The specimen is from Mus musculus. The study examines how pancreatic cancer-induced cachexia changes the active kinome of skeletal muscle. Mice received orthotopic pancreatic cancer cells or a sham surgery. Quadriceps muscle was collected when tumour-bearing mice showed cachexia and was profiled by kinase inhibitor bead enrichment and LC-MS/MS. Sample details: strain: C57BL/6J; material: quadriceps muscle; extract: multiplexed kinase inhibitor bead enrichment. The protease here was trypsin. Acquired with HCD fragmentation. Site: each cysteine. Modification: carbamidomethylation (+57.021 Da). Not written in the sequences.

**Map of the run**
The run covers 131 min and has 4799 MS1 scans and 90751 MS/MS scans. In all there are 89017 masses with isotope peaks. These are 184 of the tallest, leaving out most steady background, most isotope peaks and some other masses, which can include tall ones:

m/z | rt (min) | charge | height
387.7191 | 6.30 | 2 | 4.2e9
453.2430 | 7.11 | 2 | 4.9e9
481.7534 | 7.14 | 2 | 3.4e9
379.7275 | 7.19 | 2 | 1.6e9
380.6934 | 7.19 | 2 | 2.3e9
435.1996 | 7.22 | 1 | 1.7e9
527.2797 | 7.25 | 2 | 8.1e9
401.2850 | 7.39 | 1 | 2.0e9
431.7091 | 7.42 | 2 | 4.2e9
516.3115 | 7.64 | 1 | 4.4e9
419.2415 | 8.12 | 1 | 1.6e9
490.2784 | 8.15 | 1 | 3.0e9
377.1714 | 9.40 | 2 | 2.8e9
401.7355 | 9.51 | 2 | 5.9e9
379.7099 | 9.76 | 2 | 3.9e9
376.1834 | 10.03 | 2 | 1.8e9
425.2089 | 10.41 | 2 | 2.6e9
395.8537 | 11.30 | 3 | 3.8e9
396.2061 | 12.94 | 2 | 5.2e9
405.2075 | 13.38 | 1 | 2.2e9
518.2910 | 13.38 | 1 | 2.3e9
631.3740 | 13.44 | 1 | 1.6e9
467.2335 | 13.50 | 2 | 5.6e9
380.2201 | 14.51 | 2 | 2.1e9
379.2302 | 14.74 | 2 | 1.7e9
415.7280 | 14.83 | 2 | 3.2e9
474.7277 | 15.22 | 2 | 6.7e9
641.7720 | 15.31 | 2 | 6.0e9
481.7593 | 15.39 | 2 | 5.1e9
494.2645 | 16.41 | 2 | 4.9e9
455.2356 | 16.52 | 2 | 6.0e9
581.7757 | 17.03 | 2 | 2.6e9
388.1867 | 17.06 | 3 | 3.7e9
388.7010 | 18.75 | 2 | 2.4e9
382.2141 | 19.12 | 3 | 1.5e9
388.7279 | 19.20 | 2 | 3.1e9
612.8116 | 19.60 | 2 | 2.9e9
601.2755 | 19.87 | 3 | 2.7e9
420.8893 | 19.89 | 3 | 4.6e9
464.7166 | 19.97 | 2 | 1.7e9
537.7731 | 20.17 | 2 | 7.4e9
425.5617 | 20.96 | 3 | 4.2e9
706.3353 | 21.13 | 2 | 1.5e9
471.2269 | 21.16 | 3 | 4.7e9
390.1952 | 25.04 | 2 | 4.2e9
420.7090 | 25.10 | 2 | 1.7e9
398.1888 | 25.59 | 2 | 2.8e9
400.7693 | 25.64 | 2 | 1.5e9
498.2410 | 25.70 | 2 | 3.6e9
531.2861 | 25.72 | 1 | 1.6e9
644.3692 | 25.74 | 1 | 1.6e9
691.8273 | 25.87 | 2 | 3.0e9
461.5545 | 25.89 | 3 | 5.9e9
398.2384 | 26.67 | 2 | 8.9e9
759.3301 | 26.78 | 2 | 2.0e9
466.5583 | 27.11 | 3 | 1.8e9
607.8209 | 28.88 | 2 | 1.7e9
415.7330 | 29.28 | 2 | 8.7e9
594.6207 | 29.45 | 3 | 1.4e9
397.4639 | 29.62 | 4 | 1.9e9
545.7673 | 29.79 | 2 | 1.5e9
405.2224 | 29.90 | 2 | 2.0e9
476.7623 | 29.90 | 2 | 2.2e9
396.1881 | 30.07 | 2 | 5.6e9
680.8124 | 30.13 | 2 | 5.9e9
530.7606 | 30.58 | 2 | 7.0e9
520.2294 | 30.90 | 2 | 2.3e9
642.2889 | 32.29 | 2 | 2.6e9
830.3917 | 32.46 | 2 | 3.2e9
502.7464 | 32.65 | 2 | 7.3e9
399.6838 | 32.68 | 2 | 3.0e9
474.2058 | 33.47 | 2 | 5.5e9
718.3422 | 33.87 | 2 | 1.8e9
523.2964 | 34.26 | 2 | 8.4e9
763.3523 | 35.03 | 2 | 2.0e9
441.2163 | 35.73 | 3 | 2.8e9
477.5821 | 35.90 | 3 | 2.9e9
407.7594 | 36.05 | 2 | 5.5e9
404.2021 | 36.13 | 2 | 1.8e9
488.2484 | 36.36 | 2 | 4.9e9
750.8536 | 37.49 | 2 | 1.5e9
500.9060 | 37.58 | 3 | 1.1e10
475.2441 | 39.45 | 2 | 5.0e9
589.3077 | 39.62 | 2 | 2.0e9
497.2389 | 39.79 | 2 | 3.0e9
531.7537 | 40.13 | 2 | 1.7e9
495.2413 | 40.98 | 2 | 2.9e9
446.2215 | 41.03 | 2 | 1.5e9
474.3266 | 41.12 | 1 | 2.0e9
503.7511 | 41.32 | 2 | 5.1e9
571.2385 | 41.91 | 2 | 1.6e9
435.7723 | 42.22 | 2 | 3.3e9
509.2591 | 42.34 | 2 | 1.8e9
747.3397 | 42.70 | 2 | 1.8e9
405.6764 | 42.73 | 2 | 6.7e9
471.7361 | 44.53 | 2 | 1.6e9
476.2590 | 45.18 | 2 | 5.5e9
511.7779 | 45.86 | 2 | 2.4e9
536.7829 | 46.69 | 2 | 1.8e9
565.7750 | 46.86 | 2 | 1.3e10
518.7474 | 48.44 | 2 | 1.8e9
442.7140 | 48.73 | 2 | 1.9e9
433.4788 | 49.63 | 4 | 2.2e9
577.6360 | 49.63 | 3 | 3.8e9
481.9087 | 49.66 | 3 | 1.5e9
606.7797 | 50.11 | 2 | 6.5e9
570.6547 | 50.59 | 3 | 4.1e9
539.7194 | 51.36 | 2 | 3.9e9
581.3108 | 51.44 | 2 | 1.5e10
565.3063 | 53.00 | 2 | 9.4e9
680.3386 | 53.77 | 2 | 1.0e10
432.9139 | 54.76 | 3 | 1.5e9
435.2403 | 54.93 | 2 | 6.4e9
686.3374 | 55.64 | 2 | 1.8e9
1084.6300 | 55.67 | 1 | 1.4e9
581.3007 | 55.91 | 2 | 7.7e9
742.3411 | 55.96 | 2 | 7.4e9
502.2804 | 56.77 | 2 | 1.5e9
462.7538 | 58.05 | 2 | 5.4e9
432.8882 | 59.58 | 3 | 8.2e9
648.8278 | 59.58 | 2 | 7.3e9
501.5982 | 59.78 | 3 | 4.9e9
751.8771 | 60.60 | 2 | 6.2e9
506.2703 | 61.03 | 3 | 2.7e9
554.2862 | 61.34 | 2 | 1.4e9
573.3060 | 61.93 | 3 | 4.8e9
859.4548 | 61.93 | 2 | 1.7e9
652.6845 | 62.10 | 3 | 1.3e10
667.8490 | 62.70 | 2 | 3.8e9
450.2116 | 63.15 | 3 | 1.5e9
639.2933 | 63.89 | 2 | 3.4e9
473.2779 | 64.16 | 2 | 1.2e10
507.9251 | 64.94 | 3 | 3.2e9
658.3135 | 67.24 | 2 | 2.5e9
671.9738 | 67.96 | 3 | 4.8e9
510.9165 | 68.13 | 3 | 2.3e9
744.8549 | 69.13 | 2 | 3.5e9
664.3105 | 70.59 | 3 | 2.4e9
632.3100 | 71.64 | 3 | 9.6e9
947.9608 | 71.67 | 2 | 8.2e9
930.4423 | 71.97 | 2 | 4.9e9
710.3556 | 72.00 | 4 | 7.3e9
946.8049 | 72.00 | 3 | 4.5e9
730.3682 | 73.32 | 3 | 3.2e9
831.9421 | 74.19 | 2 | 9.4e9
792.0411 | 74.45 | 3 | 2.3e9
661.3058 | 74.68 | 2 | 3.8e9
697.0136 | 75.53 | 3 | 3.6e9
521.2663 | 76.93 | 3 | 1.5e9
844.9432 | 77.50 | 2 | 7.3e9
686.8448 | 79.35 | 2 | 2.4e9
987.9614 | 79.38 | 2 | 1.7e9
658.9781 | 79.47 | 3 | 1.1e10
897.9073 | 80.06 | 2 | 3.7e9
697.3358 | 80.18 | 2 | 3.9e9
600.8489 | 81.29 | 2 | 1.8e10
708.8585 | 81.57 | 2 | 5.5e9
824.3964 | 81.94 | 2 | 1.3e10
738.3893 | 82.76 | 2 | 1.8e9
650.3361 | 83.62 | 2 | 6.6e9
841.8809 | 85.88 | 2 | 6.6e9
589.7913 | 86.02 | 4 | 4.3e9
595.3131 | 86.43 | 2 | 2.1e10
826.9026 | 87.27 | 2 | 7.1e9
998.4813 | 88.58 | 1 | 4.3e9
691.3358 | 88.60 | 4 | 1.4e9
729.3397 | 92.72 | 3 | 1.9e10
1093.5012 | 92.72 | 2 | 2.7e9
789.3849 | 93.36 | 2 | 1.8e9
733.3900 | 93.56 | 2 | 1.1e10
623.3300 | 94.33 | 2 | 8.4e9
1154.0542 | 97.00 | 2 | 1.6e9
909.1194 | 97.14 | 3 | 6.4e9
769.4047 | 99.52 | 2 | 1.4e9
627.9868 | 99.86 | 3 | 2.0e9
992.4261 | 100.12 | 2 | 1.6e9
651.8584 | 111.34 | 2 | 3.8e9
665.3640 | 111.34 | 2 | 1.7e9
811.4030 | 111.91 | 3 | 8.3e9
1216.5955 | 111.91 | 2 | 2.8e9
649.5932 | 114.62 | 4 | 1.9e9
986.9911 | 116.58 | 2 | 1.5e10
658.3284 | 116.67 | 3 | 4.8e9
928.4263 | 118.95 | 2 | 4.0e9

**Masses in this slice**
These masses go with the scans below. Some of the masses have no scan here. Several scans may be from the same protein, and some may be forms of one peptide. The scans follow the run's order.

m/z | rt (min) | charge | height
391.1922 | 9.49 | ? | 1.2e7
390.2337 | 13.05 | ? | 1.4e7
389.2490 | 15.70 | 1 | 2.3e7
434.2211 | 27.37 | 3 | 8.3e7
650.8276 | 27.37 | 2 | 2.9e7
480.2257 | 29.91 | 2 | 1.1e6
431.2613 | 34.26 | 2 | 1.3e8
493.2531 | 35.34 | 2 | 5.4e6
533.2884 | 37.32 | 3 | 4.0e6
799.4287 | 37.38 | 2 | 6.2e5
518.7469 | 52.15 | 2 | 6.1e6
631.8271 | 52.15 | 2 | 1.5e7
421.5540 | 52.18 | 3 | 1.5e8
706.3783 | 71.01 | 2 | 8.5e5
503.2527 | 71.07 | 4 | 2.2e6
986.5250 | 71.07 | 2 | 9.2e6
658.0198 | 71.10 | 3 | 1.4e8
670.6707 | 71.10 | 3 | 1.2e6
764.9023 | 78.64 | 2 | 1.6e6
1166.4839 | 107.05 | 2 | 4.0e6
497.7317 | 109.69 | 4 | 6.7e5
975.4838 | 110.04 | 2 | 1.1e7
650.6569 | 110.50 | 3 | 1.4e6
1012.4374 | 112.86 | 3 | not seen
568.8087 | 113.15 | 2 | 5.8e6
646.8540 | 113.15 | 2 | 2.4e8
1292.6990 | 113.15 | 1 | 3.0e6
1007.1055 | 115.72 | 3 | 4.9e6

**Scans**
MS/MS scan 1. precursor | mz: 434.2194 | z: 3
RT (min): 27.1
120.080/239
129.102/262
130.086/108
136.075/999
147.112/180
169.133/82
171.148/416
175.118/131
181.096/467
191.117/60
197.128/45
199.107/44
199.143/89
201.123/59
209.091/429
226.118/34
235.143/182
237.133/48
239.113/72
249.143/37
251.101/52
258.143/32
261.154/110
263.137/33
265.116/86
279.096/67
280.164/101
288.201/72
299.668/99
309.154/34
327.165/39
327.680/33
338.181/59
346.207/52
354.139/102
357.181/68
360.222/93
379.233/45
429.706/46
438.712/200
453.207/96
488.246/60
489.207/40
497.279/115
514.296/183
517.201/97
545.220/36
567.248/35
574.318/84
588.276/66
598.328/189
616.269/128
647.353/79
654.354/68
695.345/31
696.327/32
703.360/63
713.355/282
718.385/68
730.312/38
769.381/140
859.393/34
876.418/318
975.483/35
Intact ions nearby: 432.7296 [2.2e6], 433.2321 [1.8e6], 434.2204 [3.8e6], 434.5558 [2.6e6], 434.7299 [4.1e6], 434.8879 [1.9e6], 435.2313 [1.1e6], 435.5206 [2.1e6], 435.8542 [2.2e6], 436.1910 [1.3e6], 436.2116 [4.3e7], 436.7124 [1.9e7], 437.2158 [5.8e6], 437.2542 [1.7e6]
Interpretation: EPVVYDTHVNK (0.99)
From: Titin (Ttn, A2ASS6)
Ions assigned: 136.08 imm. Y, 209.09 b2-H2O, 171.15 internal VV-CO, 876.42 y7, 713.36 y6, 129.10 y1-H2O, 438.71 y7++, 598.33 y5, 235.14 internal VY-CO, 147.11 y1, 497.28 y4, 261.15 y2, 130.09 y1-NH3, 354.14 internal DTH, 299.67 y5++, 517.20 internal YDTH, 453.21 internal DTHV, 360.22 y3, 199.14 internal VV, 169.13 internal PV-CO, 239.11 internal TH, 357.18 y6++, 279.10 internal YD, 488.25 y8++, 338.18 internal THV, 251.10 internal YD-CO, 237.13 internal HV, 429.71 y7-H2O++, 197.13 internal PV, 199.11 a2, 249.14 y4++, 975.48 y8, 859.39 y7-NH3, 263.14 internal VY, 696.33 y6-NH3, 695.35 y6-H2O

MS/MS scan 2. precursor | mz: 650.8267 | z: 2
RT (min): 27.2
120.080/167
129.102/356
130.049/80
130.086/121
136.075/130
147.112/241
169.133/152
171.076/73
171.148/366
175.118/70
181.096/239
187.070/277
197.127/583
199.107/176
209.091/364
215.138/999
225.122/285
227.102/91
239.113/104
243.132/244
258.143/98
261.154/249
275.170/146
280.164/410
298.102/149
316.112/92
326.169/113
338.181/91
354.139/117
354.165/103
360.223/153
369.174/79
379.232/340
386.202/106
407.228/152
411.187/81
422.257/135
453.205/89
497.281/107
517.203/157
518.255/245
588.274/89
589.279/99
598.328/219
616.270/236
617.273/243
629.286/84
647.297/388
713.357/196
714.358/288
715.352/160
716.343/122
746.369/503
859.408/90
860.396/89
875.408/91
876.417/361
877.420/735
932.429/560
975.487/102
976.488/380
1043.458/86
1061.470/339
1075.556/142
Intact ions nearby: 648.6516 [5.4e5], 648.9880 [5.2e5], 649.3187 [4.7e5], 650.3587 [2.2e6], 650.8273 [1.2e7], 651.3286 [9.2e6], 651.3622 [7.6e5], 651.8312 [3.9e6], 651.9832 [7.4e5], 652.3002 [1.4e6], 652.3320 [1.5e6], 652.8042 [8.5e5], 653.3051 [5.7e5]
Same neutral mass as scan 1, at another charge and at about the same time. Shared peaks include that scan's y1, y2, y3, y4, y5, y6, y7 and y8.
Interpretation: EPVVYDTHVNK (0.99)
From: Titin (Ttn, A2ASS6)
Ions assigned: 209.09 b2-H2O, 876.42 y7, 129.10 y1-H2O, 261.15 y2, 147.11 y1, 598.33 y5, 713.36 y6, 199.11 a2, 517.20 internal YDTH, 360.22 y3, 407.23 b4-H2O, 136.08 imm. Y, 130.09 y1-NH3, 354.14 internal DTH, 326.17 b3, 497.28 y4, 975.49 y8, 338.18 internal THV, 227.10 b2, 453.21 internal DTHV

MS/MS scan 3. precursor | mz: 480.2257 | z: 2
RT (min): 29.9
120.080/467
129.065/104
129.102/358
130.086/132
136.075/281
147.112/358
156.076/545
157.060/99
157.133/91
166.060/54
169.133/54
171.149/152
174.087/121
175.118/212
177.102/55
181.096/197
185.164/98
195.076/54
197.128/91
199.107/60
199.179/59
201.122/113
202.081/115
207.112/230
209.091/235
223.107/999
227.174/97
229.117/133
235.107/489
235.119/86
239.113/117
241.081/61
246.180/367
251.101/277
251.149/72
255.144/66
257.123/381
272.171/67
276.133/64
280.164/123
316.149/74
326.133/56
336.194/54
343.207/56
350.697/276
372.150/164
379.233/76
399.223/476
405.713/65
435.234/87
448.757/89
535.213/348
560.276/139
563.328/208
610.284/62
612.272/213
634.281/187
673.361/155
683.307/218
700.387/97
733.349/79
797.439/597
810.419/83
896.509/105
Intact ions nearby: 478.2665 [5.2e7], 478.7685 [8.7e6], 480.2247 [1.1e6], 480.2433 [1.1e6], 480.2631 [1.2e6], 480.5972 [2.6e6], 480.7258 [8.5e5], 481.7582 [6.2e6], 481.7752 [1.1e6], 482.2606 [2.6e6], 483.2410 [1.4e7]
Against scan 1, this peptide measures about 341.20 Da lighter. Moved by the same mass: that scan's y4 to 156.08 (y1 here), y5 to 257.12 (y2 here), y6 to 372.15 (y3 here), y7 to 535.21 (y4 here), y8 to 634.28 (y5 here).
Interpretation: EPVVYDTH (0.99)
From: Titin (Ttn, A2ASS6)
Ions assigned: 156.08 y1, 257.12 y2, 535.21 y4, 136.08 imm. Y, 209.09 b2-H2O, 634.28 y5, 372.15 y3, 239.11 y2-H2O, 733.35 y6, 199.11 a2

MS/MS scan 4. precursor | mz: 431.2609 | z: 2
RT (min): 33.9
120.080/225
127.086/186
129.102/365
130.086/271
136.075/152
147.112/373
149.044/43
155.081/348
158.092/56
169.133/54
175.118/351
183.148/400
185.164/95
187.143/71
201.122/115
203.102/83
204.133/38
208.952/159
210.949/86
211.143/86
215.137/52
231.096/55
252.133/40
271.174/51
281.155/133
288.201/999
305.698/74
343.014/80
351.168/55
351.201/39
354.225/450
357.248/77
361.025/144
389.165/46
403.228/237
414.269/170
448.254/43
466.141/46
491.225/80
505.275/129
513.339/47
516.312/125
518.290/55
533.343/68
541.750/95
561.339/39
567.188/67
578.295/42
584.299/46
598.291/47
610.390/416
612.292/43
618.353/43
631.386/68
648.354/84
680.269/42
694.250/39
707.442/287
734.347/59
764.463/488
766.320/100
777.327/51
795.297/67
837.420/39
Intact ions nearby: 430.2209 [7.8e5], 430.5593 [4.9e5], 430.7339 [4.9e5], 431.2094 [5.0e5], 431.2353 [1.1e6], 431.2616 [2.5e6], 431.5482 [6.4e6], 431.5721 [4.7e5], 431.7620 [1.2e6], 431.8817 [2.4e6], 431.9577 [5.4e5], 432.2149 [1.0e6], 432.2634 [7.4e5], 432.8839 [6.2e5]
Interpretation: PGPPVGPIK (0.99)
From: Titin (Ttn, A2ASS6)
Ions assigned: 764.46 y8, 354.23 y7++, 610.39 y6, 147.11 y1, 129.10 y1-H2O, 155.08 b2, 707.44 y7, 130.09 y1-NH3, 127.09 a2, 414.27 y4, 505.28 b6, 357.25 y3, 305.70 y6++, 513.34 y5, 448.25 b5, 252.13 b3, 561.34 internal PPVGPI, 351.20 internal GPPV

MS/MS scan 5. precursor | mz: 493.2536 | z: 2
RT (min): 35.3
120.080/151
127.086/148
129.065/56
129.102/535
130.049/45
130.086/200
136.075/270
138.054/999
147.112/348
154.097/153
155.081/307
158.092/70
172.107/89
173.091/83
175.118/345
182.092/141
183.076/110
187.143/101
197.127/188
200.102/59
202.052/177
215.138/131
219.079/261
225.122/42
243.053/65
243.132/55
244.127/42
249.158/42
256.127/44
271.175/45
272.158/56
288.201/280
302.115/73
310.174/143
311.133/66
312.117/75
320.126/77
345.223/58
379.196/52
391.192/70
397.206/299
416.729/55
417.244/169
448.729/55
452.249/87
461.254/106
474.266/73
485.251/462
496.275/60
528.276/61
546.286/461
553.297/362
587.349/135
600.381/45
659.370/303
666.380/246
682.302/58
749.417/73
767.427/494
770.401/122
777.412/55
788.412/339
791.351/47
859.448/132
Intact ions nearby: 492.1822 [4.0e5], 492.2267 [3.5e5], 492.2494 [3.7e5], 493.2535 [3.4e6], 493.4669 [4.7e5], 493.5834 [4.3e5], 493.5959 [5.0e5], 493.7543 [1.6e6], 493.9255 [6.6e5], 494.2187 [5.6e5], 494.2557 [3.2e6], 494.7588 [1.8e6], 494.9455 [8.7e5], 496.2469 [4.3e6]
Interpretation: AM(ox)TLGVSYK (0.99)
From: Titin (Ttn, A2ASS6)
Ions assigned: 129.10 y1-H2O, 767.43 y7, 553.30 y5, 147.11 y1, 155.08 b2-CH4SO, 397.21 y3, 136.08 imm. Y, 219.08 b2, 666.38 y6, 130.09 y1-NH3, 310.17 y2, 461.25 precursor-CH4SO++, 320.13 b3, 302.12 b3-H2O, 749.42 y7-H2O, 496.28 y4, 272.16 internal TLG, 448.73 y8-H2O++, 379.20 y3-H2O, 256.13 b3-CH4SO, 244.13 internal GVS

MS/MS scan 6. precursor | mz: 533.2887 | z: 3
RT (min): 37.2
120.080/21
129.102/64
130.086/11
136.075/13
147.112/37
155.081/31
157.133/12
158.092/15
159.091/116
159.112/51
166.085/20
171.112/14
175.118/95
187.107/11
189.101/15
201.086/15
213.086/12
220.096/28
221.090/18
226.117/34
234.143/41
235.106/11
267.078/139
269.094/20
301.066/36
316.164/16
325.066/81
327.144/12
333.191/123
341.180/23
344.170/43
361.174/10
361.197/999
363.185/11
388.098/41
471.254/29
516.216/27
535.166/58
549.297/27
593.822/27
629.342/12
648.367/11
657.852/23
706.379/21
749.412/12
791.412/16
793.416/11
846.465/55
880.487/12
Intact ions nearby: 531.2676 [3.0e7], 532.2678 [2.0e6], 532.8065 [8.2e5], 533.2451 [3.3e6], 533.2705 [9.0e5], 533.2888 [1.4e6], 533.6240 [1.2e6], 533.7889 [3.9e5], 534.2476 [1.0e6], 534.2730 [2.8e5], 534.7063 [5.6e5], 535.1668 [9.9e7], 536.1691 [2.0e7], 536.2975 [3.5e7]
Interpretation: SVPGAPDKPTVSSVTR (0.90)
From: Titin (Ttn, A2ASS6)
Ions assigned: 175.12 y1, 846.47 y8, 159.11 a2, 471.25 y14+++, 549.30 y5, 593.82 y11++, 341.18 b4, 657.85 y13++, 706.38 y14++, 158.09 y1-NH3, 629.34 y12++, 749.41 y7, 648.37 y6, 187.11 b2

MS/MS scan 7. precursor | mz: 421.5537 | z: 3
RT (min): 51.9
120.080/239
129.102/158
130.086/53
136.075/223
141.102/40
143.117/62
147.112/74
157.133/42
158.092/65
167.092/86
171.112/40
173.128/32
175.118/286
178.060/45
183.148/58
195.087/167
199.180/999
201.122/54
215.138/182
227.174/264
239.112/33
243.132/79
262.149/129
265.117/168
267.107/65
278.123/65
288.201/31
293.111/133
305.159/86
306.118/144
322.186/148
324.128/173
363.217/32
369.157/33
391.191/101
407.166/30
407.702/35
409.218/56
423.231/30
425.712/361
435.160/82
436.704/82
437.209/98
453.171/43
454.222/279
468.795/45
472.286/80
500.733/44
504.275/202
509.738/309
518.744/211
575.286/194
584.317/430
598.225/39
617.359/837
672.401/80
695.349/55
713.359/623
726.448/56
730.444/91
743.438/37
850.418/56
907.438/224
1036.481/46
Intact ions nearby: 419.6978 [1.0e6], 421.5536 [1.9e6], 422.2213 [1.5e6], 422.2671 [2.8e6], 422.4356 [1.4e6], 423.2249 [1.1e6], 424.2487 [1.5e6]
Interpretation: LLEGHEYVFR (0.99)
From: Titin (Ttn, A2ASS6)
Ions assigned: 199.18 a2, 713.36 y5, 584.32 y4, 425.71 y6++, 509.74 y8-H2O++, 175.12 y1, 454.22 y7++, 227.17 b2, 120.08 imm. F, 907.44 y7, 136.08 imm. Y, 518.74 y8++, 575.29 y9++, 215.14 internal LE-CO, 324.13 internal EGH, 265.12 internal EY-CO, 195.09 internal GH, 322.19 y2, 306.12 internal EGH-H2O, 293.11 internal EY, 437.21 internal LEGH, 305.16 y2-NH3, 167.09 internal GH-CO, 243.13 internal LE, 158.09 y1-NH3, 267.11 internal HE, 850.42 y6, 695.35 y5-H2O, 1036.48 y8, 453.17 internal EGHE, 239.11 internal HE-CO

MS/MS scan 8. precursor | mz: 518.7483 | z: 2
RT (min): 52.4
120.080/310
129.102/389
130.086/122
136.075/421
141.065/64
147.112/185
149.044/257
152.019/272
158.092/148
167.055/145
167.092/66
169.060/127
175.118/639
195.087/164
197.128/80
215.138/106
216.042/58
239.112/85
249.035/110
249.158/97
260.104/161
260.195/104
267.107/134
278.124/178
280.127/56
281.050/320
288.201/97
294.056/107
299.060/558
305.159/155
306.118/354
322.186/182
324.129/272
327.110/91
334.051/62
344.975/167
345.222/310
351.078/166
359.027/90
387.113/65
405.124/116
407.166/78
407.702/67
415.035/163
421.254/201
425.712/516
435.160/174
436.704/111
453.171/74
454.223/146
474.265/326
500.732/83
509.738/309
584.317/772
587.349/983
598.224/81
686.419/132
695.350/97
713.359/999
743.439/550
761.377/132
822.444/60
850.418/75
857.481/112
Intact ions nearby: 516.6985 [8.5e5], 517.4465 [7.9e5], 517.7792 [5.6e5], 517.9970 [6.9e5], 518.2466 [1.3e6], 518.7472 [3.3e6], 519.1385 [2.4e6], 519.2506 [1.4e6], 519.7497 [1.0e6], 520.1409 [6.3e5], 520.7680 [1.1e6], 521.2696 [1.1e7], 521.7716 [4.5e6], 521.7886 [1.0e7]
Compared with scan 7, the neutral mass is about 226.16 Da lighter. The two peak together, so the shorter may have broken off the longer in the ion source. Shared peaks include that scan's y1, y2, y4, y5, y6, y6++ and y7++.
Interpretation: EGHEYVFR (0.90)
From: Titin (Ttn, A2ASS6)
Ions assigned: 713.36 y5, 584.32 y4, 175.12 y1, 425.71 y6++, 136.08 imm. Y, 306.12 b3-H2O, 120.08 imm. F, 509.74 precursor-H2O++, 324.13 b3, 421.25 y3, 322.19 y2, 435.16 b4-H2O, 195.09 internal GH, 305.16 y2-NH3, 158.09 y1-NH3, 454.22 y7++, 267.11 internal HE, 169.06 b2-H2O, 695.35 y5-H2O, 239.11 internal HE-CO, 598.22 b5-H2O, 850.42 y6, 453.17 b4, 167.09 internal GH-CO

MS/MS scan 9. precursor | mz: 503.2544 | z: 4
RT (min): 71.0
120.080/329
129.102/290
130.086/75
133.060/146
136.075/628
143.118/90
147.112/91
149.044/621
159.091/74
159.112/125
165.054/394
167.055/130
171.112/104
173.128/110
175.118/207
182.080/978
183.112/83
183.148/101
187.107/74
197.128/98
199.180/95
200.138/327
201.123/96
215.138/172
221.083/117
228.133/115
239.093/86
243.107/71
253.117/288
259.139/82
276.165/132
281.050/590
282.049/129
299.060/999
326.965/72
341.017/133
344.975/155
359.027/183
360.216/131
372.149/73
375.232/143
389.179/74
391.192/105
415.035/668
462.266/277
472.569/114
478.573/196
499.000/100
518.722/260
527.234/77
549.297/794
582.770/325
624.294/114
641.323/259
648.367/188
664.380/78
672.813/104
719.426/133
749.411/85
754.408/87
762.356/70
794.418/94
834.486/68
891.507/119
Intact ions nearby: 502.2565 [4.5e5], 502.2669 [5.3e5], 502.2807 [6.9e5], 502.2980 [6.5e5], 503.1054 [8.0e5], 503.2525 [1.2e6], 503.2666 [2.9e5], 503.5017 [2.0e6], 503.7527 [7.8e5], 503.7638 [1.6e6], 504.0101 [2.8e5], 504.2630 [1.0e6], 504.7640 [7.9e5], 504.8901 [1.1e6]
Compared with scan 6, this peptide measures about 412.14 Da heavier. Shared peaks include scan 6's y1, y5, y6 and y7.
Interpretation: NLFSVPGAPDKPTVSSVTR with a potassium ion in place of a proton (+37.956 Da) (unlocalised) (0.90)
From: Titin (Ttn, A2ASS6)
Ions assigned: 549.30 y5, 120.08 imm. F, 200.14 a2, 582.77 b11++, 462.27 y4, 641.32 b6-NH3, 175.12 y1, 648.37 y6, 375.23 y3, 276.17 y2, 228.13 b2, 672.81 b13-H2O++, 499.00 precursor-NH3++++, 749.41 y7, 259.14 y2-NH3

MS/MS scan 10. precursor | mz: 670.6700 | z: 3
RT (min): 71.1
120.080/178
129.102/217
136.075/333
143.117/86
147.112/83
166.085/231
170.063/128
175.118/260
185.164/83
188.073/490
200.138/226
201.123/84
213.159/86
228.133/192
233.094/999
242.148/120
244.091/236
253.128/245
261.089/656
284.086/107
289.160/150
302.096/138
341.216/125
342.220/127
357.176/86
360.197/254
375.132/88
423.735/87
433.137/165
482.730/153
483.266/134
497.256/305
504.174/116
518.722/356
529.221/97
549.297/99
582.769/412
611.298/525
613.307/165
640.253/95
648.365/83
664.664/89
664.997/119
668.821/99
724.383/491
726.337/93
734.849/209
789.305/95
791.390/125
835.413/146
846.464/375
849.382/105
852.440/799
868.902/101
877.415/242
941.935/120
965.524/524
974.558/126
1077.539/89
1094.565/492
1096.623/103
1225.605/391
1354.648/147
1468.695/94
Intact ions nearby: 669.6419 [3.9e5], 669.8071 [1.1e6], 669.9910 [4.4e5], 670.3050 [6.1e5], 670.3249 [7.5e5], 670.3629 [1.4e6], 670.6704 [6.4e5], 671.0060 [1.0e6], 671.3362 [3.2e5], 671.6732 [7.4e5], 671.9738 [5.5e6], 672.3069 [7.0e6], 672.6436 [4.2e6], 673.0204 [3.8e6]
Interpretation: NLFSVPGAPDKPTVSSVTR with a potassium ion in place of a proton (+37.956 Da); the site is not settled (0.40); alternatively anything else (0.60)
From: Titin (Ttn, A2ASS6), if the peptide is right
Ions assigned: 582.77 b11++, 846.46 y8, 175.12 y1, 200.14 a2, 228.13 b2, 120.08 imm. F, 974.56 y9, 665.00 precursor-NH3+++, 549.30 y5, 664.66 precursor-H2O+++, 423.74 y8++, 648.37 y6

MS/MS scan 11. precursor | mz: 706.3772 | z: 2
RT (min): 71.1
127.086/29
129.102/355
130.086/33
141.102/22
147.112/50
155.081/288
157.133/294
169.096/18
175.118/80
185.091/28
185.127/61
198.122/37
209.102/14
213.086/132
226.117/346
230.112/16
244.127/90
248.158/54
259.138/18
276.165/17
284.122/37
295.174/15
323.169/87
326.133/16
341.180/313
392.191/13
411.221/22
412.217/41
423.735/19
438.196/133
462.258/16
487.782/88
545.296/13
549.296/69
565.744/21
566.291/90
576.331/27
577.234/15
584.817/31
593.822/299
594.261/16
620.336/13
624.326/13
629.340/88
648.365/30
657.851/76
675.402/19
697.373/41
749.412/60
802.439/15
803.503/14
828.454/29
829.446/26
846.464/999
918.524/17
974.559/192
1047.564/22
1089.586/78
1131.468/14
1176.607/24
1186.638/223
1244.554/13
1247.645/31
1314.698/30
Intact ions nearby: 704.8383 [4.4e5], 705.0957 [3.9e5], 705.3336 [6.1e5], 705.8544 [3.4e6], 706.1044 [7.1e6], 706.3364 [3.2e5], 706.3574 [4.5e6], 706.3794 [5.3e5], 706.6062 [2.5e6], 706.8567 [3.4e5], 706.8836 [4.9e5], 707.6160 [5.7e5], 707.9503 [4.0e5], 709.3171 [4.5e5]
Compared with scan 6, this peptide measures about 186.10 Da lighter. Shared peaks include that scan's y1, y5, y6, y7, y8, y11++, y12++ and y13++. Moved by the same mass: scan 6's b4 to 155.08 (b2 here).
Interpretation: PGAPDKPTVSSVTR (0.99)
From: Titin (Ttn, A2ASS6)
Ions assigned: 846.46 y8, 226.12 b3, 341.18 internal PDK, 593.82 y11++, 155.08 b2, 1186.64 y11, 974.56 y9, 438.20 b5, 213.09 internal PD, 244.13 internal DK, 566.29 b6, 487.78 y9++, 629.34 y12++, 323.17 b4, 175.12 y1, 1089.59 y10, 657.85 y13++, 549.30 y5, 749.41 y7, 412.22 internal APDK, 697.37 precursor-H2O++, 284.12 internal APD, 198.12 a3, 584.82 y11-H2O++, 648.37 y6, 1314.70 y13, 828.45 y8-H2O, 127.09 a2, 185.09 internal PD-CO, 141.10 internal AP-CO, 423.74 y8++, 259.14 y2-NH3, 169.10 internal AP, 276.17 y2, 295.17 a4, 545.30 y10++, 620.34 y12-H2O++

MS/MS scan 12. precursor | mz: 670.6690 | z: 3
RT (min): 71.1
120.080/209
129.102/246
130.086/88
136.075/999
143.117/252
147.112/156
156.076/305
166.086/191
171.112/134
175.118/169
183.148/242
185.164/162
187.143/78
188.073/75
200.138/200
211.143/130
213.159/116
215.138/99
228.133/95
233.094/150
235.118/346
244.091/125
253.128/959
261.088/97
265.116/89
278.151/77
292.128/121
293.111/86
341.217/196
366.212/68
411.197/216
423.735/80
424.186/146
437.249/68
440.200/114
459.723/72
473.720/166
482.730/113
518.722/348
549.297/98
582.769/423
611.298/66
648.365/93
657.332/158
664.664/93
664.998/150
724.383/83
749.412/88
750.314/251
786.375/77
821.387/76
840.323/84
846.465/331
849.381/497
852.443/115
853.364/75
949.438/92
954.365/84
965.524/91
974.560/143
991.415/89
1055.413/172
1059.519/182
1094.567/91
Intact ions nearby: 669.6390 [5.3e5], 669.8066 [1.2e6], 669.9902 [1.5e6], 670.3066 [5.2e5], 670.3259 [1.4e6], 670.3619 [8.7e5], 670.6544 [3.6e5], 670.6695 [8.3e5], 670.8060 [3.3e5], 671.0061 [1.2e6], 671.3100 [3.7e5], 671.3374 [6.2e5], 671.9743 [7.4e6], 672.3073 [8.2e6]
Interpretation: NLFSVPGAPDKPTVSSVTR + a calcium ion in place of two protons (+37.947 Da) (site open) (0.40); alternatively anything else (0.60)
From: Titin (Ttn, A2ASS6), if the peptide is right
Ions assigned: 582.77 b11++, 846.47 y8, 120.08 imm. F, 200.14 a2, 175.12 y1, 665.00 precursor-NH3+++, 974.56 y9, 549.30 y5, 228.13 b2, 648.37 y6, 664.66 precursor-H2O+++, 749.41 y7, 423.74 y8++

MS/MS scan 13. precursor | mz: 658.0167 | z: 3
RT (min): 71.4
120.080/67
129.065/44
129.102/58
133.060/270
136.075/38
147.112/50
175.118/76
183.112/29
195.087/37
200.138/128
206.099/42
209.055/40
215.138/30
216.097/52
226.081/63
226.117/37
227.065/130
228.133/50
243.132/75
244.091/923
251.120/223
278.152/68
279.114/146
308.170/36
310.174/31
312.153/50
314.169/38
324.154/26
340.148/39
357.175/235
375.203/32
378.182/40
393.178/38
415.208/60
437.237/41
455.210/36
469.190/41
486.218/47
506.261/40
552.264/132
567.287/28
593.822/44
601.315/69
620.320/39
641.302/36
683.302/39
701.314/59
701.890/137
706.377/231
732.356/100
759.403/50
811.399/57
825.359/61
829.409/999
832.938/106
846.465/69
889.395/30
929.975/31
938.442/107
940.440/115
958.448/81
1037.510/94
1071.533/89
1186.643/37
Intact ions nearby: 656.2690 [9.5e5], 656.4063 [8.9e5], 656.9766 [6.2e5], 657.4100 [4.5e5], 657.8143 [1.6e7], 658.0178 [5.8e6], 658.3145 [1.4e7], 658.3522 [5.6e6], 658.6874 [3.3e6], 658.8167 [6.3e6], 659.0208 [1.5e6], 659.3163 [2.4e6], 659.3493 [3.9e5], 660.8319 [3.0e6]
Against scan 6, the neutral mass is about 374.18 Da heavier. Shared peaks include that scan's y1, y8, y11++ and y14++.
Interpretation: NLFSVPGAPDKPTVSSVTR (0.90)
From: Titin (Ttn, A2ASS6)
Ions assigned: 706.38 y14++, 200.14 a2, 175.12 y1, 846.47 y8, 120.08 imm. F, 228.13 b2, 593.82 y11++, 1186.64 y11, 375.20 b3
Probably mixed in: DQLEPPEIDMK, 2+, precursor 657.81. Ions: 147.11 y1, 244.09 b2, 278.15 y2, 357.18 b3, 393.18 y3, 486.22 b4, 506.26 y4, 732.36 y6, 829.41 y7, 958.45 y8, 1071.53 y9

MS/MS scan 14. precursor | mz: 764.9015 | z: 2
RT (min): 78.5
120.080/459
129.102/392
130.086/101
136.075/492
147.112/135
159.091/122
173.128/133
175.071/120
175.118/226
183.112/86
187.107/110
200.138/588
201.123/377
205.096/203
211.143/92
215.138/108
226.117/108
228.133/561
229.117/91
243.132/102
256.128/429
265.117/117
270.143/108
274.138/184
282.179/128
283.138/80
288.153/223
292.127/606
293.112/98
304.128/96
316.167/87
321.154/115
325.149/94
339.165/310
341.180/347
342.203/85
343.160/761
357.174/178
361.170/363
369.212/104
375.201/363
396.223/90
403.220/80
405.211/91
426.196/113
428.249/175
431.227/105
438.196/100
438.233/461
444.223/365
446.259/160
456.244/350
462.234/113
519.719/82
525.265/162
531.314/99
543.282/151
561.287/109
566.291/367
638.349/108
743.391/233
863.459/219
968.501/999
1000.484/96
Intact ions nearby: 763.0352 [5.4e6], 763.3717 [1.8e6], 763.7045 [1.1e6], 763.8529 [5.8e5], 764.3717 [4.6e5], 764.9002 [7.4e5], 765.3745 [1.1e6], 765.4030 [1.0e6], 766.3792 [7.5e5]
Compared with scan 13, the neutral mass is about 443.24 Da lighter. Shared peaks include that scan's b2 and b3. Moved by the same mass: scan 13's y8 to 403.22 (y4 here), y11 to 743.39 (y7 here).
Interpretation: NLFSVPGAPDKPTVS (0.99)
From: Titin (Ttn, A2ASS6)
Ions assigned: 968.50 y10, 200.14 a2, 228.13 b2, 438.23 internal PDKP, 120.08 imm. F, 566.29 internal PGAPDK, 444.22 b4-H2O, 375.20 b3, 341.18 internal PDK, 743.39 y7, 288.15 y3-H2O, 462.23 b4, 187.11 y2-H2O, 638.35 internal PDKPTV, 226.12 internal PGA, 431.23 internal FSVP, 438.20 internal PGAPD, 531.31 y5, 403.22 y4

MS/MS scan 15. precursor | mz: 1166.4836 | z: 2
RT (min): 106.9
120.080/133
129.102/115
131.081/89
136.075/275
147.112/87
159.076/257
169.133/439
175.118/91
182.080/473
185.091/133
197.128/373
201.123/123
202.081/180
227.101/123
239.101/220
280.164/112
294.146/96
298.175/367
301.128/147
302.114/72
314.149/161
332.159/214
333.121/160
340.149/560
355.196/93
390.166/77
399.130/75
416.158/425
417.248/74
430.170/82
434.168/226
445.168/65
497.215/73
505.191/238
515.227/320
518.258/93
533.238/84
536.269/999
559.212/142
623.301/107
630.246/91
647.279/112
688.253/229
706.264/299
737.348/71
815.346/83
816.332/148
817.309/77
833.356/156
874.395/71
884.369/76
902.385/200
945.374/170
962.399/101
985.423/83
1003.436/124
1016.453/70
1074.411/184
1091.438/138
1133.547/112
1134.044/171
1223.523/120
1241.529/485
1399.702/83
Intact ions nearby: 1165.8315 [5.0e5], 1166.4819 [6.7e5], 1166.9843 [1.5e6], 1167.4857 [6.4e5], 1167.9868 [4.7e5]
Interpretation: NSMTVNWEEPEYDGGSPVTGY (0.99)
From: Titin (Ttn, A2ASS6)
Ions assigned: 536.27 y5, 340.15 y3, 1241.53 y12, 182.08 y1, 169.13 internal PV-CO, 416.16 b4-H2O, 197.13 internal PV, 298.18 internal PVT, 515.23 b5-H2O, 136.08 imm. Y, 159.08 internal TG, 505.19 internal PEYD, 434.17 b4, 239.10 y2, 1074.41 b9-NH3, 202.08 b2, 945.37 b8-NH3, 333.12 b3, 833.36 b7, 816.33 b7-NH3, 301.13 internal NW, 559.21 internal NWEE, 1091.44 b9, 185.09 internal SP, 227.10 internal EP, 201.12 internal TV, 1223.52 y12-H2O, 280.16 internal PVT-H2O, 647.28 b6, 623.30 y6, 962.40 b8, 518.26 y5-H2O, 355.20 internal PVTG, 131.08 internal TG-CO, 533.24 b5, 815.35 b7-H2O, 430.17 internal NWE, 390.17 internal PEY, 737.35 y8, 445.17 internal WEE

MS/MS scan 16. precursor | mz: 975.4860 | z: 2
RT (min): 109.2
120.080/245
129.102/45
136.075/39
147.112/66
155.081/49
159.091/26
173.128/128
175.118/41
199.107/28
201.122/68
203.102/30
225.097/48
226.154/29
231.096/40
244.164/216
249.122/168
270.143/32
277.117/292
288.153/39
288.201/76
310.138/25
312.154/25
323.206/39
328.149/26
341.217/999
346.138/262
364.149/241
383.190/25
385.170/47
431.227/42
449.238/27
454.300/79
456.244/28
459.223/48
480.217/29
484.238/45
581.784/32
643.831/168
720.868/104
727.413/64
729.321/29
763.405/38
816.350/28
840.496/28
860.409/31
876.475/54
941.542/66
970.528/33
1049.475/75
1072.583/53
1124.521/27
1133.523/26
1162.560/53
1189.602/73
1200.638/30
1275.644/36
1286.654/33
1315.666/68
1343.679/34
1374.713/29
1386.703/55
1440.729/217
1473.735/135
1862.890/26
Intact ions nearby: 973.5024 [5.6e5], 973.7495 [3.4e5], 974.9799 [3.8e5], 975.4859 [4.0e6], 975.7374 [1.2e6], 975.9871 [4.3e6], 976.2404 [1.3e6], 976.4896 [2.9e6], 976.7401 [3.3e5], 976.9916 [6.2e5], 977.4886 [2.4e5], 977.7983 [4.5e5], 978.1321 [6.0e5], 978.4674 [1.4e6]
Interpretation: FESISADQMTLSWLPPK (0.99)
From: Titin (Ttn, A2ASS6)
Ions assigned: 341.22 y3, 277.12 b2, 346.14 b3-H2O, 120.08 imm. F, 364.15 b3, 244.16 y2, 249.12 a2, 1473.74 y13, 173.13 internal SI-CO, 454.30 y4, 1315.67 y11, 201.12 internal SI, 941.54 y8, 147.11 y1, 727.41 y6, 1386.70 y12, 1072.58 y9, 459.22 b4-H2O, 129.10 y1-H2O, 288.15 internal SIS, 323.21 y3-H2O, 270.14 internal SIS-H2O, 1200.64 y10, 226.15 y2-H2O, 840.50 y7, 159.09 imm. W
Probably mixed in: SHPSAPWTGQIIVTEEEPTEGVIPGPPTDLSVTEATR, 4+, precursor 975.49. Ions: 175.12 y1, 225.10 b2, 480.22 b5, 876.48 y8, 1049.48 b10, 1162.56 b11, 1189.60 y11, 1275.64 b12, 1286.65 y12, 1343.68 y13, 1374.71 b13, 1440.73 y14, 1862.89 b17

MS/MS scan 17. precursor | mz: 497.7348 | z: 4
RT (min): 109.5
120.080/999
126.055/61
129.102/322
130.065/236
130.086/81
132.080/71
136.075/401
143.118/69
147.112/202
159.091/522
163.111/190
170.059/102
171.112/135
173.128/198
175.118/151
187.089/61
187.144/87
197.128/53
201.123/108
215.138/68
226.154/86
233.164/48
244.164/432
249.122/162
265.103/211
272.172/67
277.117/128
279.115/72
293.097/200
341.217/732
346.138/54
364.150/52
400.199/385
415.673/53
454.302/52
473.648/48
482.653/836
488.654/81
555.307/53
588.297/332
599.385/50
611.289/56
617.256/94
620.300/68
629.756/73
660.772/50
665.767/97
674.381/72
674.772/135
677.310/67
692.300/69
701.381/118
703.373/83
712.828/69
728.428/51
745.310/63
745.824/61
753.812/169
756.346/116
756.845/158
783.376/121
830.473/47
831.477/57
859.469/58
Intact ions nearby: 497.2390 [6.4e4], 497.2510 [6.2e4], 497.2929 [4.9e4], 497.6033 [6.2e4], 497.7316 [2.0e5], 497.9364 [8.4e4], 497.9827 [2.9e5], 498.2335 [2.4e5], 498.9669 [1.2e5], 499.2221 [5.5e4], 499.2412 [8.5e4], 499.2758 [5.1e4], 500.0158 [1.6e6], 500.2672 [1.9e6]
Relative to scan 16, this peptide measures about 37.95 Da heavier. Recurring here: scan 16's b2, b3, y1, y2, y3 and y4.
Interpretation: FESISADQMTLSWLPPK + a potassium ion in place of a proton (+37.956 Da) (site open) (0.90)
From: Titin (Ttn, A2ASS6)
Ions assigned: 120.08 imm. F, 341.22 y3, 159.09 imm. W, 244.16 y2, 129.10 y1-H2O, 147.11 y1, 249.12 a2, 756.85 y13++ isotope, 171.11 y3++, 277.12 b2, 756.35 y13++, 226.15 y2-H2O, 130.09 y1-NH3, 712.83 y12++, 677.31 y11++, 346.14 b3-H2O, 364.15 b3, 454.30 y4

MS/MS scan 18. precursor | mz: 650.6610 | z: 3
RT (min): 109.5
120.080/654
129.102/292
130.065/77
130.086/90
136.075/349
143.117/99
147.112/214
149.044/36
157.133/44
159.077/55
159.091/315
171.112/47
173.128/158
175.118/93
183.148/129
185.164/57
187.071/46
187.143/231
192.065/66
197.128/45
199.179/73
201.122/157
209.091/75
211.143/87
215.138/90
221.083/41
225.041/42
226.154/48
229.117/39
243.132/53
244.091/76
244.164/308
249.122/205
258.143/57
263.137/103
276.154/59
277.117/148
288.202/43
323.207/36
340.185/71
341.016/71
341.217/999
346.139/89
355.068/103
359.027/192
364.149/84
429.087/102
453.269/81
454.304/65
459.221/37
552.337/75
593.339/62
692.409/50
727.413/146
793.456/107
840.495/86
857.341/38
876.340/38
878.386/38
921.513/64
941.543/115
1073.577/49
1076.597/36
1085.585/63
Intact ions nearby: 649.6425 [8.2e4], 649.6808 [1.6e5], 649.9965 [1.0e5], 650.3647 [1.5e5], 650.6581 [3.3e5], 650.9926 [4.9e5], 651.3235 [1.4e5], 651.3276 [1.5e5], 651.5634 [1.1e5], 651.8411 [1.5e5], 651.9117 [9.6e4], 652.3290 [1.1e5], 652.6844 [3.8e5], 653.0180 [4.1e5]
The same neutral mass as scan 16, in a different charge state and at about the same time. Recurring here: scan 16's b3, y1, y2, y3, y4, y6, y7 and y8.
Interpretation: FESISADQMTLSWLPPK (0.99)
From: Titin (Ttn, A2ASS6)
Ions assigned: 341.22 y3, 120.08 imm. F, 159.09 imm. W, 244.16 y2, 129.10 y1-H2O, 187.14 internal TL-CO, 147.11 y1, 249.12 a2, 173.13 internal SI-CO, 201.12 internal SI, 277.12 b2, 727.41 y6, 183.15 internal LP-CO, 941.54 y8, 130.09 y1-NH3, 215.14 internal TL, 346.14 b3-H2O, 211.14 internal LP, 840.50 y7, 364.15 b3, 244.09 internal DQ, 454.30 y4, 159.08 internal SA, 226.15 y2-H2O, 171.11 y3++, 187.07 internal AD, 197.13 internal TL-H2O, 878.39 b8, 459.22 b4-H2O, 323.21 y3-H2O

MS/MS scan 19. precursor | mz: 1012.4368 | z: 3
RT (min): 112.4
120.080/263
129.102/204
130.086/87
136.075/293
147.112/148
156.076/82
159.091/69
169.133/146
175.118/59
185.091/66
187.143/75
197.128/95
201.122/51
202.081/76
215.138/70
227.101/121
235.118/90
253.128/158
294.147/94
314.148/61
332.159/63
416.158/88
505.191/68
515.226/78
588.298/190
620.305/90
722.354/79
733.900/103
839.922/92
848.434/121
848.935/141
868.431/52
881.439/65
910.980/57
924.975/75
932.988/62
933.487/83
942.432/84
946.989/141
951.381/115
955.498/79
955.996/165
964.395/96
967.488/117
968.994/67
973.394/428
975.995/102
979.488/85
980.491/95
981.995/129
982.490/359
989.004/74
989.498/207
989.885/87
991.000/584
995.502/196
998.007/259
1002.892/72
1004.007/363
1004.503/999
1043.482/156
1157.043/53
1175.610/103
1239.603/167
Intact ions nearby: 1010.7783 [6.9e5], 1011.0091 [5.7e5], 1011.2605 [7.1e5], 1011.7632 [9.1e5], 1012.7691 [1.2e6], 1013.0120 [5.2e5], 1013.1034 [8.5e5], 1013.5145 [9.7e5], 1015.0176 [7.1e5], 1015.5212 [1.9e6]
Compared with scan 15, this peptide measures about 703.34 Da heavier. Shared peaks include scan 15's b2. Moved by the same mass: scan 15's y2 to 942.43 (y7 here), y3 to 1043.48 (y8 here), y5 to 1239.60 (y10 here).
Interpretation: NSMTVNWEEPEYDGGSPVTGYWLEM(ox)K (0.90)
From: Titin (Ttn, A2ASS6)
Ions assigned: 136.08 imm. Y, 129.10 y1-H2O, 1239.60 y10, 1043.48 y8, 147.11 y1, 1175.61 y10-CH4SO, 980.49 y8-CH4SO isotope, 294.15 y2, 620.31 y10++, 416.16 b4-H2O, 130.09 y1-NH3, 979.49 y8-CH4SO, 942.43 y7, 722.35 y5, 515.23 b5-H2O, 202.08 b2, 159.09 imm. W

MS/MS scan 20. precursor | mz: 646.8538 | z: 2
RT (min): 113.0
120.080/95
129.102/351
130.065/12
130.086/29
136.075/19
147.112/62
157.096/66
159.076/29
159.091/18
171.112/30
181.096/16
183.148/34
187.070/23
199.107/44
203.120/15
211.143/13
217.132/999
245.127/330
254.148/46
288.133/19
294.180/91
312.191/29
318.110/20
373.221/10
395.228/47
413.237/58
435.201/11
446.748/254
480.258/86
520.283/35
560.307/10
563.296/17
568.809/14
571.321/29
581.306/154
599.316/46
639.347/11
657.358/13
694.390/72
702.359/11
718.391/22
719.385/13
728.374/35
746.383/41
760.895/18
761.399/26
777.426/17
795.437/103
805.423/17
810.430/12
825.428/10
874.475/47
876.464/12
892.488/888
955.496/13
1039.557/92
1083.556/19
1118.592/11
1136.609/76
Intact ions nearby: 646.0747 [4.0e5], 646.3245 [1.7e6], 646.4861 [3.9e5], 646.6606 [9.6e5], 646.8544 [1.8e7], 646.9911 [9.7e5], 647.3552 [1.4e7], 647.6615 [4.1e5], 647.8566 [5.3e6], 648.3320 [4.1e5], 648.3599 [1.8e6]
Interpretation: GVPFPTLTWFK (0.99)
From: Titin (Ttn, A2ASS6)
Ions assigned: 217.13 internal PF-CO, 892.49 y7, 129.10 a2, 245.13 internal PF, 446.75 y7++, 581.31 y4, 795.44 y6, 120.08 imm. F, 1039.56 y8, 294.18 y2, 480.26 y3, 1136.61 y9, 694.39 y5, 157.10 b2, 147.11 y1, 413.24 internal PTLT, 874.48 y7-H2O, 254.15 b3, 599.32 b6, 199.11 internal PT, 746.38 internal PTLTWF, 520.28 y8++, 171.11 internal PT-CO, 130.09 y1-NH3, 571.32 a6, 312.19 internal PTL, 288.13 internal TW, 159.09 imm. W, 777.43 y6-H2O, 563.30 y4-H2O, 181.10 internal PT-H2O, 568.81 y9++, 657.36 internal PFPTLT, 435.20 internal TWF, 1118.59 y9-H2O

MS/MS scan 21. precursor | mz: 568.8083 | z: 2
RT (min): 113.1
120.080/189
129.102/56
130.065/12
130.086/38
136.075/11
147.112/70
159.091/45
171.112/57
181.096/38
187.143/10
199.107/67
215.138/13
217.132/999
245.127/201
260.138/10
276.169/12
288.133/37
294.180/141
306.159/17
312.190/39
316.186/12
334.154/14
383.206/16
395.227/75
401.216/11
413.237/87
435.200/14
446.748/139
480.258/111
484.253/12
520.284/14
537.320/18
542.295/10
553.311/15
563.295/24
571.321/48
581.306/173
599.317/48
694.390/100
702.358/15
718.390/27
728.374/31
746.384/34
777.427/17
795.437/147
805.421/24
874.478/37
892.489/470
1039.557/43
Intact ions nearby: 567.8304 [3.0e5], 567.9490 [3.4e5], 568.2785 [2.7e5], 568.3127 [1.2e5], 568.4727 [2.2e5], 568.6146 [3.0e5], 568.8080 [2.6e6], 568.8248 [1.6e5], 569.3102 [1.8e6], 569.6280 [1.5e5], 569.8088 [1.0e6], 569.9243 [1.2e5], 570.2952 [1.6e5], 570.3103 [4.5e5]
Against scan 20, the neutral mass is about 156.09 Da lighter. The two peak together, so the shorter may have broken off the longer in the ion source. Recurring here: that scan's y3, y4, y5, y6, y7, y7++, y8 and y8++.
Interpretation: PFPTLTWFK (0.99)
From: Titin (Ttn, A2ASS6)
Ions assigned: 217.13 a2, 892.49 y7, 245.13 b2, 120.08 imm. F, 581.31 y4, 795.44 y6, 294.18 y2, 446.75 y7++, 480.26 y3, 694.39 y5, 413.24 internal PTLT, 147.11 y1, 199.11 internal PT, 171.11 internal PT-CO, 129.10 y1-H2O, 599.32 internal PTLTW, 159.09 imm. W, 1039.56 y8, 312.19 internal PTL, 181.10 internal PT-H2O, 130.09 y1-NH3, 288.13 internal TW, 874.48 y7-H2O, 746.38 internal PTLTWF, 563.30 y4-H2O, 777.43 y6-H2O, 306.16 internal WF-CO, 383.21 internal LTW-H2O, 435.20 internal TWF, 520.28 y8++, 334.15 internal WF, 215.14 internal TL, 316.19 internal TLT, 276.17 y2-H2O, 401.22 internal LTW, 260.14 internal TW-CO, 187.14 internal TL-CO

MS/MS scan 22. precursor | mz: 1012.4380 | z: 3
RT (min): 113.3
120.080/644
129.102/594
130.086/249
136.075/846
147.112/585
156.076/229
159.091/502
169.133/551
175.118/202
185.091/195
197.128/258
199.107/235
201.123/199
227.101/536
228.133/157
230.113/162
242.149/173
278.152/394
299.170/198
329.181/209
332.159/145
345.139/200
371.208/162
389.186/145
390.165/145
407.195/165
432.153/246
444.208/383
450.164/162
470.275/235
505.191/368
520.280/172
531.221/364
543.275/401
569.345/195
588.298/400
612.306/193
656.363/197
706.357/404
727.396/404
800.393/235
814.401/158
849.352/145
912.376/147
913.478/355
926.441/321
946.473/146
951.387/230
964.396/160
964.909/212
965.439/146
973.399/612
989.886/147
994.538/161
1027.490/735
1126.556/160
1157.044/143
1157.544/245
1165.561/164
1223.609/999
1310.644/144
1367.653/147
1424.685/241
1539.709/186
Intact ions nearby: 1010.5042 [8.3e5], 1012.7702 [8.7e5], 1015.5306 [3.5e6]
Interpretation: NSM(ox)TVNWEEPEYDGGSPVTGYWLEMK (0.99)
From: Titin (Ttn, A2ASS6)
Ions assigned: 1223.61 y10, 136.08 imm. Y, 1027.49 y8, 129.10 y1-H2O, 147.11 y1, 169.13 internal PV-CO, 227.10 internal EP, 159.09 imm. W, 706.36 y5, 278.15 y2, 505.19 internal PEYD, 531.22 b5-H2O, 926.44 y7, 197.13 internal PV, 130.09 y1-NH3, 432.15 b4-H2O, 1424.69 y13, 199.11 internal EP-CO, 201.12 internal TV, 185.09 internal SP, 612.31 y10++, 1539.71 y14, 520.28 y4, 407.20 y3, 450.16 b4, 1126.56 y9, 1367.65 y12, 389.19 y3-H2O, 849.35 b7, 390.17 y3-NH3, 1310.64 y11

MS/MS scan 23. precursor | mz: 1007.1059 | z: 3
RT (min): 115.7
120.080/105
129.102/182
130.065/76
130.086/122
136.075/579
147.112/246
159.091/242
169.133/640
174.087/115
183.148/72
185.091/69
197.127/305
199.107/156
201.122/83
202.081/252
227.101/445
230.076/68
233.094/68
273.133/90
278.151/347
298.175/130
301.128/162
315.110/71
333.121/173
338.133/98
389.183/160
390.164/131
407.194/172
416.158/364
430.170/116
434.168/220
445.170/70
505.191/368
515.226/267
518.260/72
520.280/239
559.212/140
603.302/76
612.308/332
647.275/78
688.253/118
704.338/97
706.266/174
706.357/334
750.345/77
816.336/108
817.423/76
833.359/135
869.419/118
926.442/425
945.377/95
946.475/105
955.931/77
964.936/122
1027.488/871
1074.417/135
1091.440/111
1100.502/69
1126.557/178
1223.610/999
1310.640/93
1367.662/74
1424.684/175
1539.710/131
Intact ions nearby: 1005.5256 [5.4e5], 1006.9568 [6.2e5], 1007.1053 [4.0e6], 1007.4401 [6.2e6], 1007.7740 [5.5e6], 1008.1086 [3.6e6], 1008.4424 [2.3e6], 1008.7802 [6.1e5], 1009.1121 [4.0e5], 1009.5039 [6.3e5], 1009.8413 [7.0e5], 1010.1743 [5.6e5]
Against scan 19, this peptide measures about 15.99 Da lighter. Shared peaks include that scan's b2 and y1. Shifted by that mass: that scan's y2 to 278.15, y5 to 706.36, y7 to 926.44, y8 to 1027.49, y10 to 1223.61.
Interpretation: NSMTVNWEEPEYDGGSPVTGYWLEMK (0.99)
From: Titin (Ttn, A2ASS6)
Ions assigned: 1223.61 y10, 1027.49 y8, 169.13 internal PV-CO, 136.08 imm. Y, 227.10 internal EP, 926.44 y7, 505.19 internal PEYD, 416.16 b4-H2O, 278.15 y2, 706.36 y5, 612.31 y10++, 197.13 internal PV, 515.23 b5-H2O, 202.08 b2, 147.11 y1, 159.09 imm. W, 520.28 y4, 434.17 b4, 129.10 y1-H2O, 1126.56 y9, 1424.68 y13, 333.12 b3, 407.19 y3, 301.13 internal NW, 389.18 y3-H2O, 199.11 internal EP-CO, 559.21 internal NWEE, 1074.42 b9-NH3, 833.36 b7, 390.16 y3-NH3, 1539.71 y14, 298.18 internal PVT, 964.94 y17++, 130.09 y1-NH3, 869.42 y6, 430.17 internal NWE, 174.09 a2, 1091.44 b9, 816.34 b7-NH3, 704.34 y13-NH3++, 945.38 b8-NH3, 1310.64 y11, 273.13 internal NW-CO, 201.12 internal TV, 647.28 b6, 955.93 y17-H2O++, 603.30 y10-H2O++, 1367.66 y12, 518.26 internal PVTGY, 315.11 b3-H2O, 445.17 internal WEE, 185.09 internal SP, 233.09 internal MT, 230.08 internal DGG

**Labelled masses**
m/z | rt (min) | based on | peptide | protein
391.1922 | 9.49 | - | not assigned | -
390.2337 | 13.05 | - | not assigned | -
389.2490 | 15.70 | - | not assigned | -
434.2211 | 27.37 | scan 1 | EPVVYDTHVNK | Ttn
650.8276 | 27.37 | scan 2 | EPVVYDTHVNK | Ttn
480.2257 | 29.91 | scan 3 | EPVVYDTH | Ttn
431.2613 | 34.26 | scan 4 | PGPPVGPIK | Ttn
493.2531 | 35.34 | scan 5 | AM(ox)TLGVSYK | Ttn
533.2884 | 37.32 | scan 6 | SVPGAPDKPTVSSVTR | Ttn
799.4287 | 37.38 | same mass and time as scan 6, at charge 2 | SVPGAPDKPTVSSVTR | Ttn
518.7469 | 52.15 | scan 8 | EGHEYVFR | Ttn
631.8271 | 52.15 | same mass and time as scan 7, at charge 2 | LLEGHEYVFR | Ttn
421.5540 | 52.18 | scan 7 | LLEGHEYVFR | Ttn
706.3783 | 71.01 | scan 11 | PGAPDKPTVSSVTR | Ttn
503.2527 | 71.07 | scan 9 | NLFSVPGAPDKPTVSSVTR, carrying a potassium ion in place of a proton (+37.956 Da) at an undetermined site | Ttn
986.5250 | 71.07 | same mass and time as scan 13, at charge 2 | NLFSVPGAPDKPTVSSVTR | Ttn
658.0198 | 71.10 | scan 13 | NLFSVPGAPDKPTVSSVTR | Ttn
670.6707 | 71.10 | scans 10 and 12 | NLFSVPGAPDKPTVSSVTR + a potassium ion in place of a proton (+37.956 Da) (site open) (only a guess) | Ttn, if the peptide is right
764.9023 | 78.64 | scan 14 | NLFSVPGAPDKPTVS | Ttn
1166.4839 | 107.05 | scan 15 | NSMTVNWEEPEYDGGSPVTGY | Ttn
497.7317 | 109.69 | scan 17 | FESISADQMTLSWLPPK and a potassium ion in place of a proton (+37.956 Da), position not fixed by the fragments | Ttn
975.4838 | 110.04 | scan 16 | FESISADQMTLSWLPPK | Ttn
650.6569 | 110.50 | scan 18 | FESISADQMTLSWLPPK | Ttn
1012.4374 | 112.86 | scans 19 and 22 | NSM(ox)TVNWEEPEYDGGSPVTGYWLEMK | Ttn
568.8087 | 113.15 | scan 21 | PFPTLTWFK | Ttn
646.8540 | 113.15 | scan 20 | GVPFPTLTWFK | Ttn
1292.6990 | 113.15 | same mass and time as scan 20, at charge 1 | GVPFPTLTWFK | Ttn
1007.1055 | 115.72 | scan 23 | NSMTVNWEEPEYDGGSPVTGYWLEMK | Ttn

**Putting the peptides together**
- Scans 1, 2, 3, 4, 5, 6, 7, 8, 9, 11, 13, 14, 15, 16, 17, 18, 19, 20, 21, 22 and 23: 15 peptides of Titin (Ttn, A2ASS6). These scans cover residues 17931-17941, 17951-17961, 18006-18031, 18070-18079, 18101-18145 and 18162-18170 of its 35213 residues. Scans 10 and 12 may belong here too.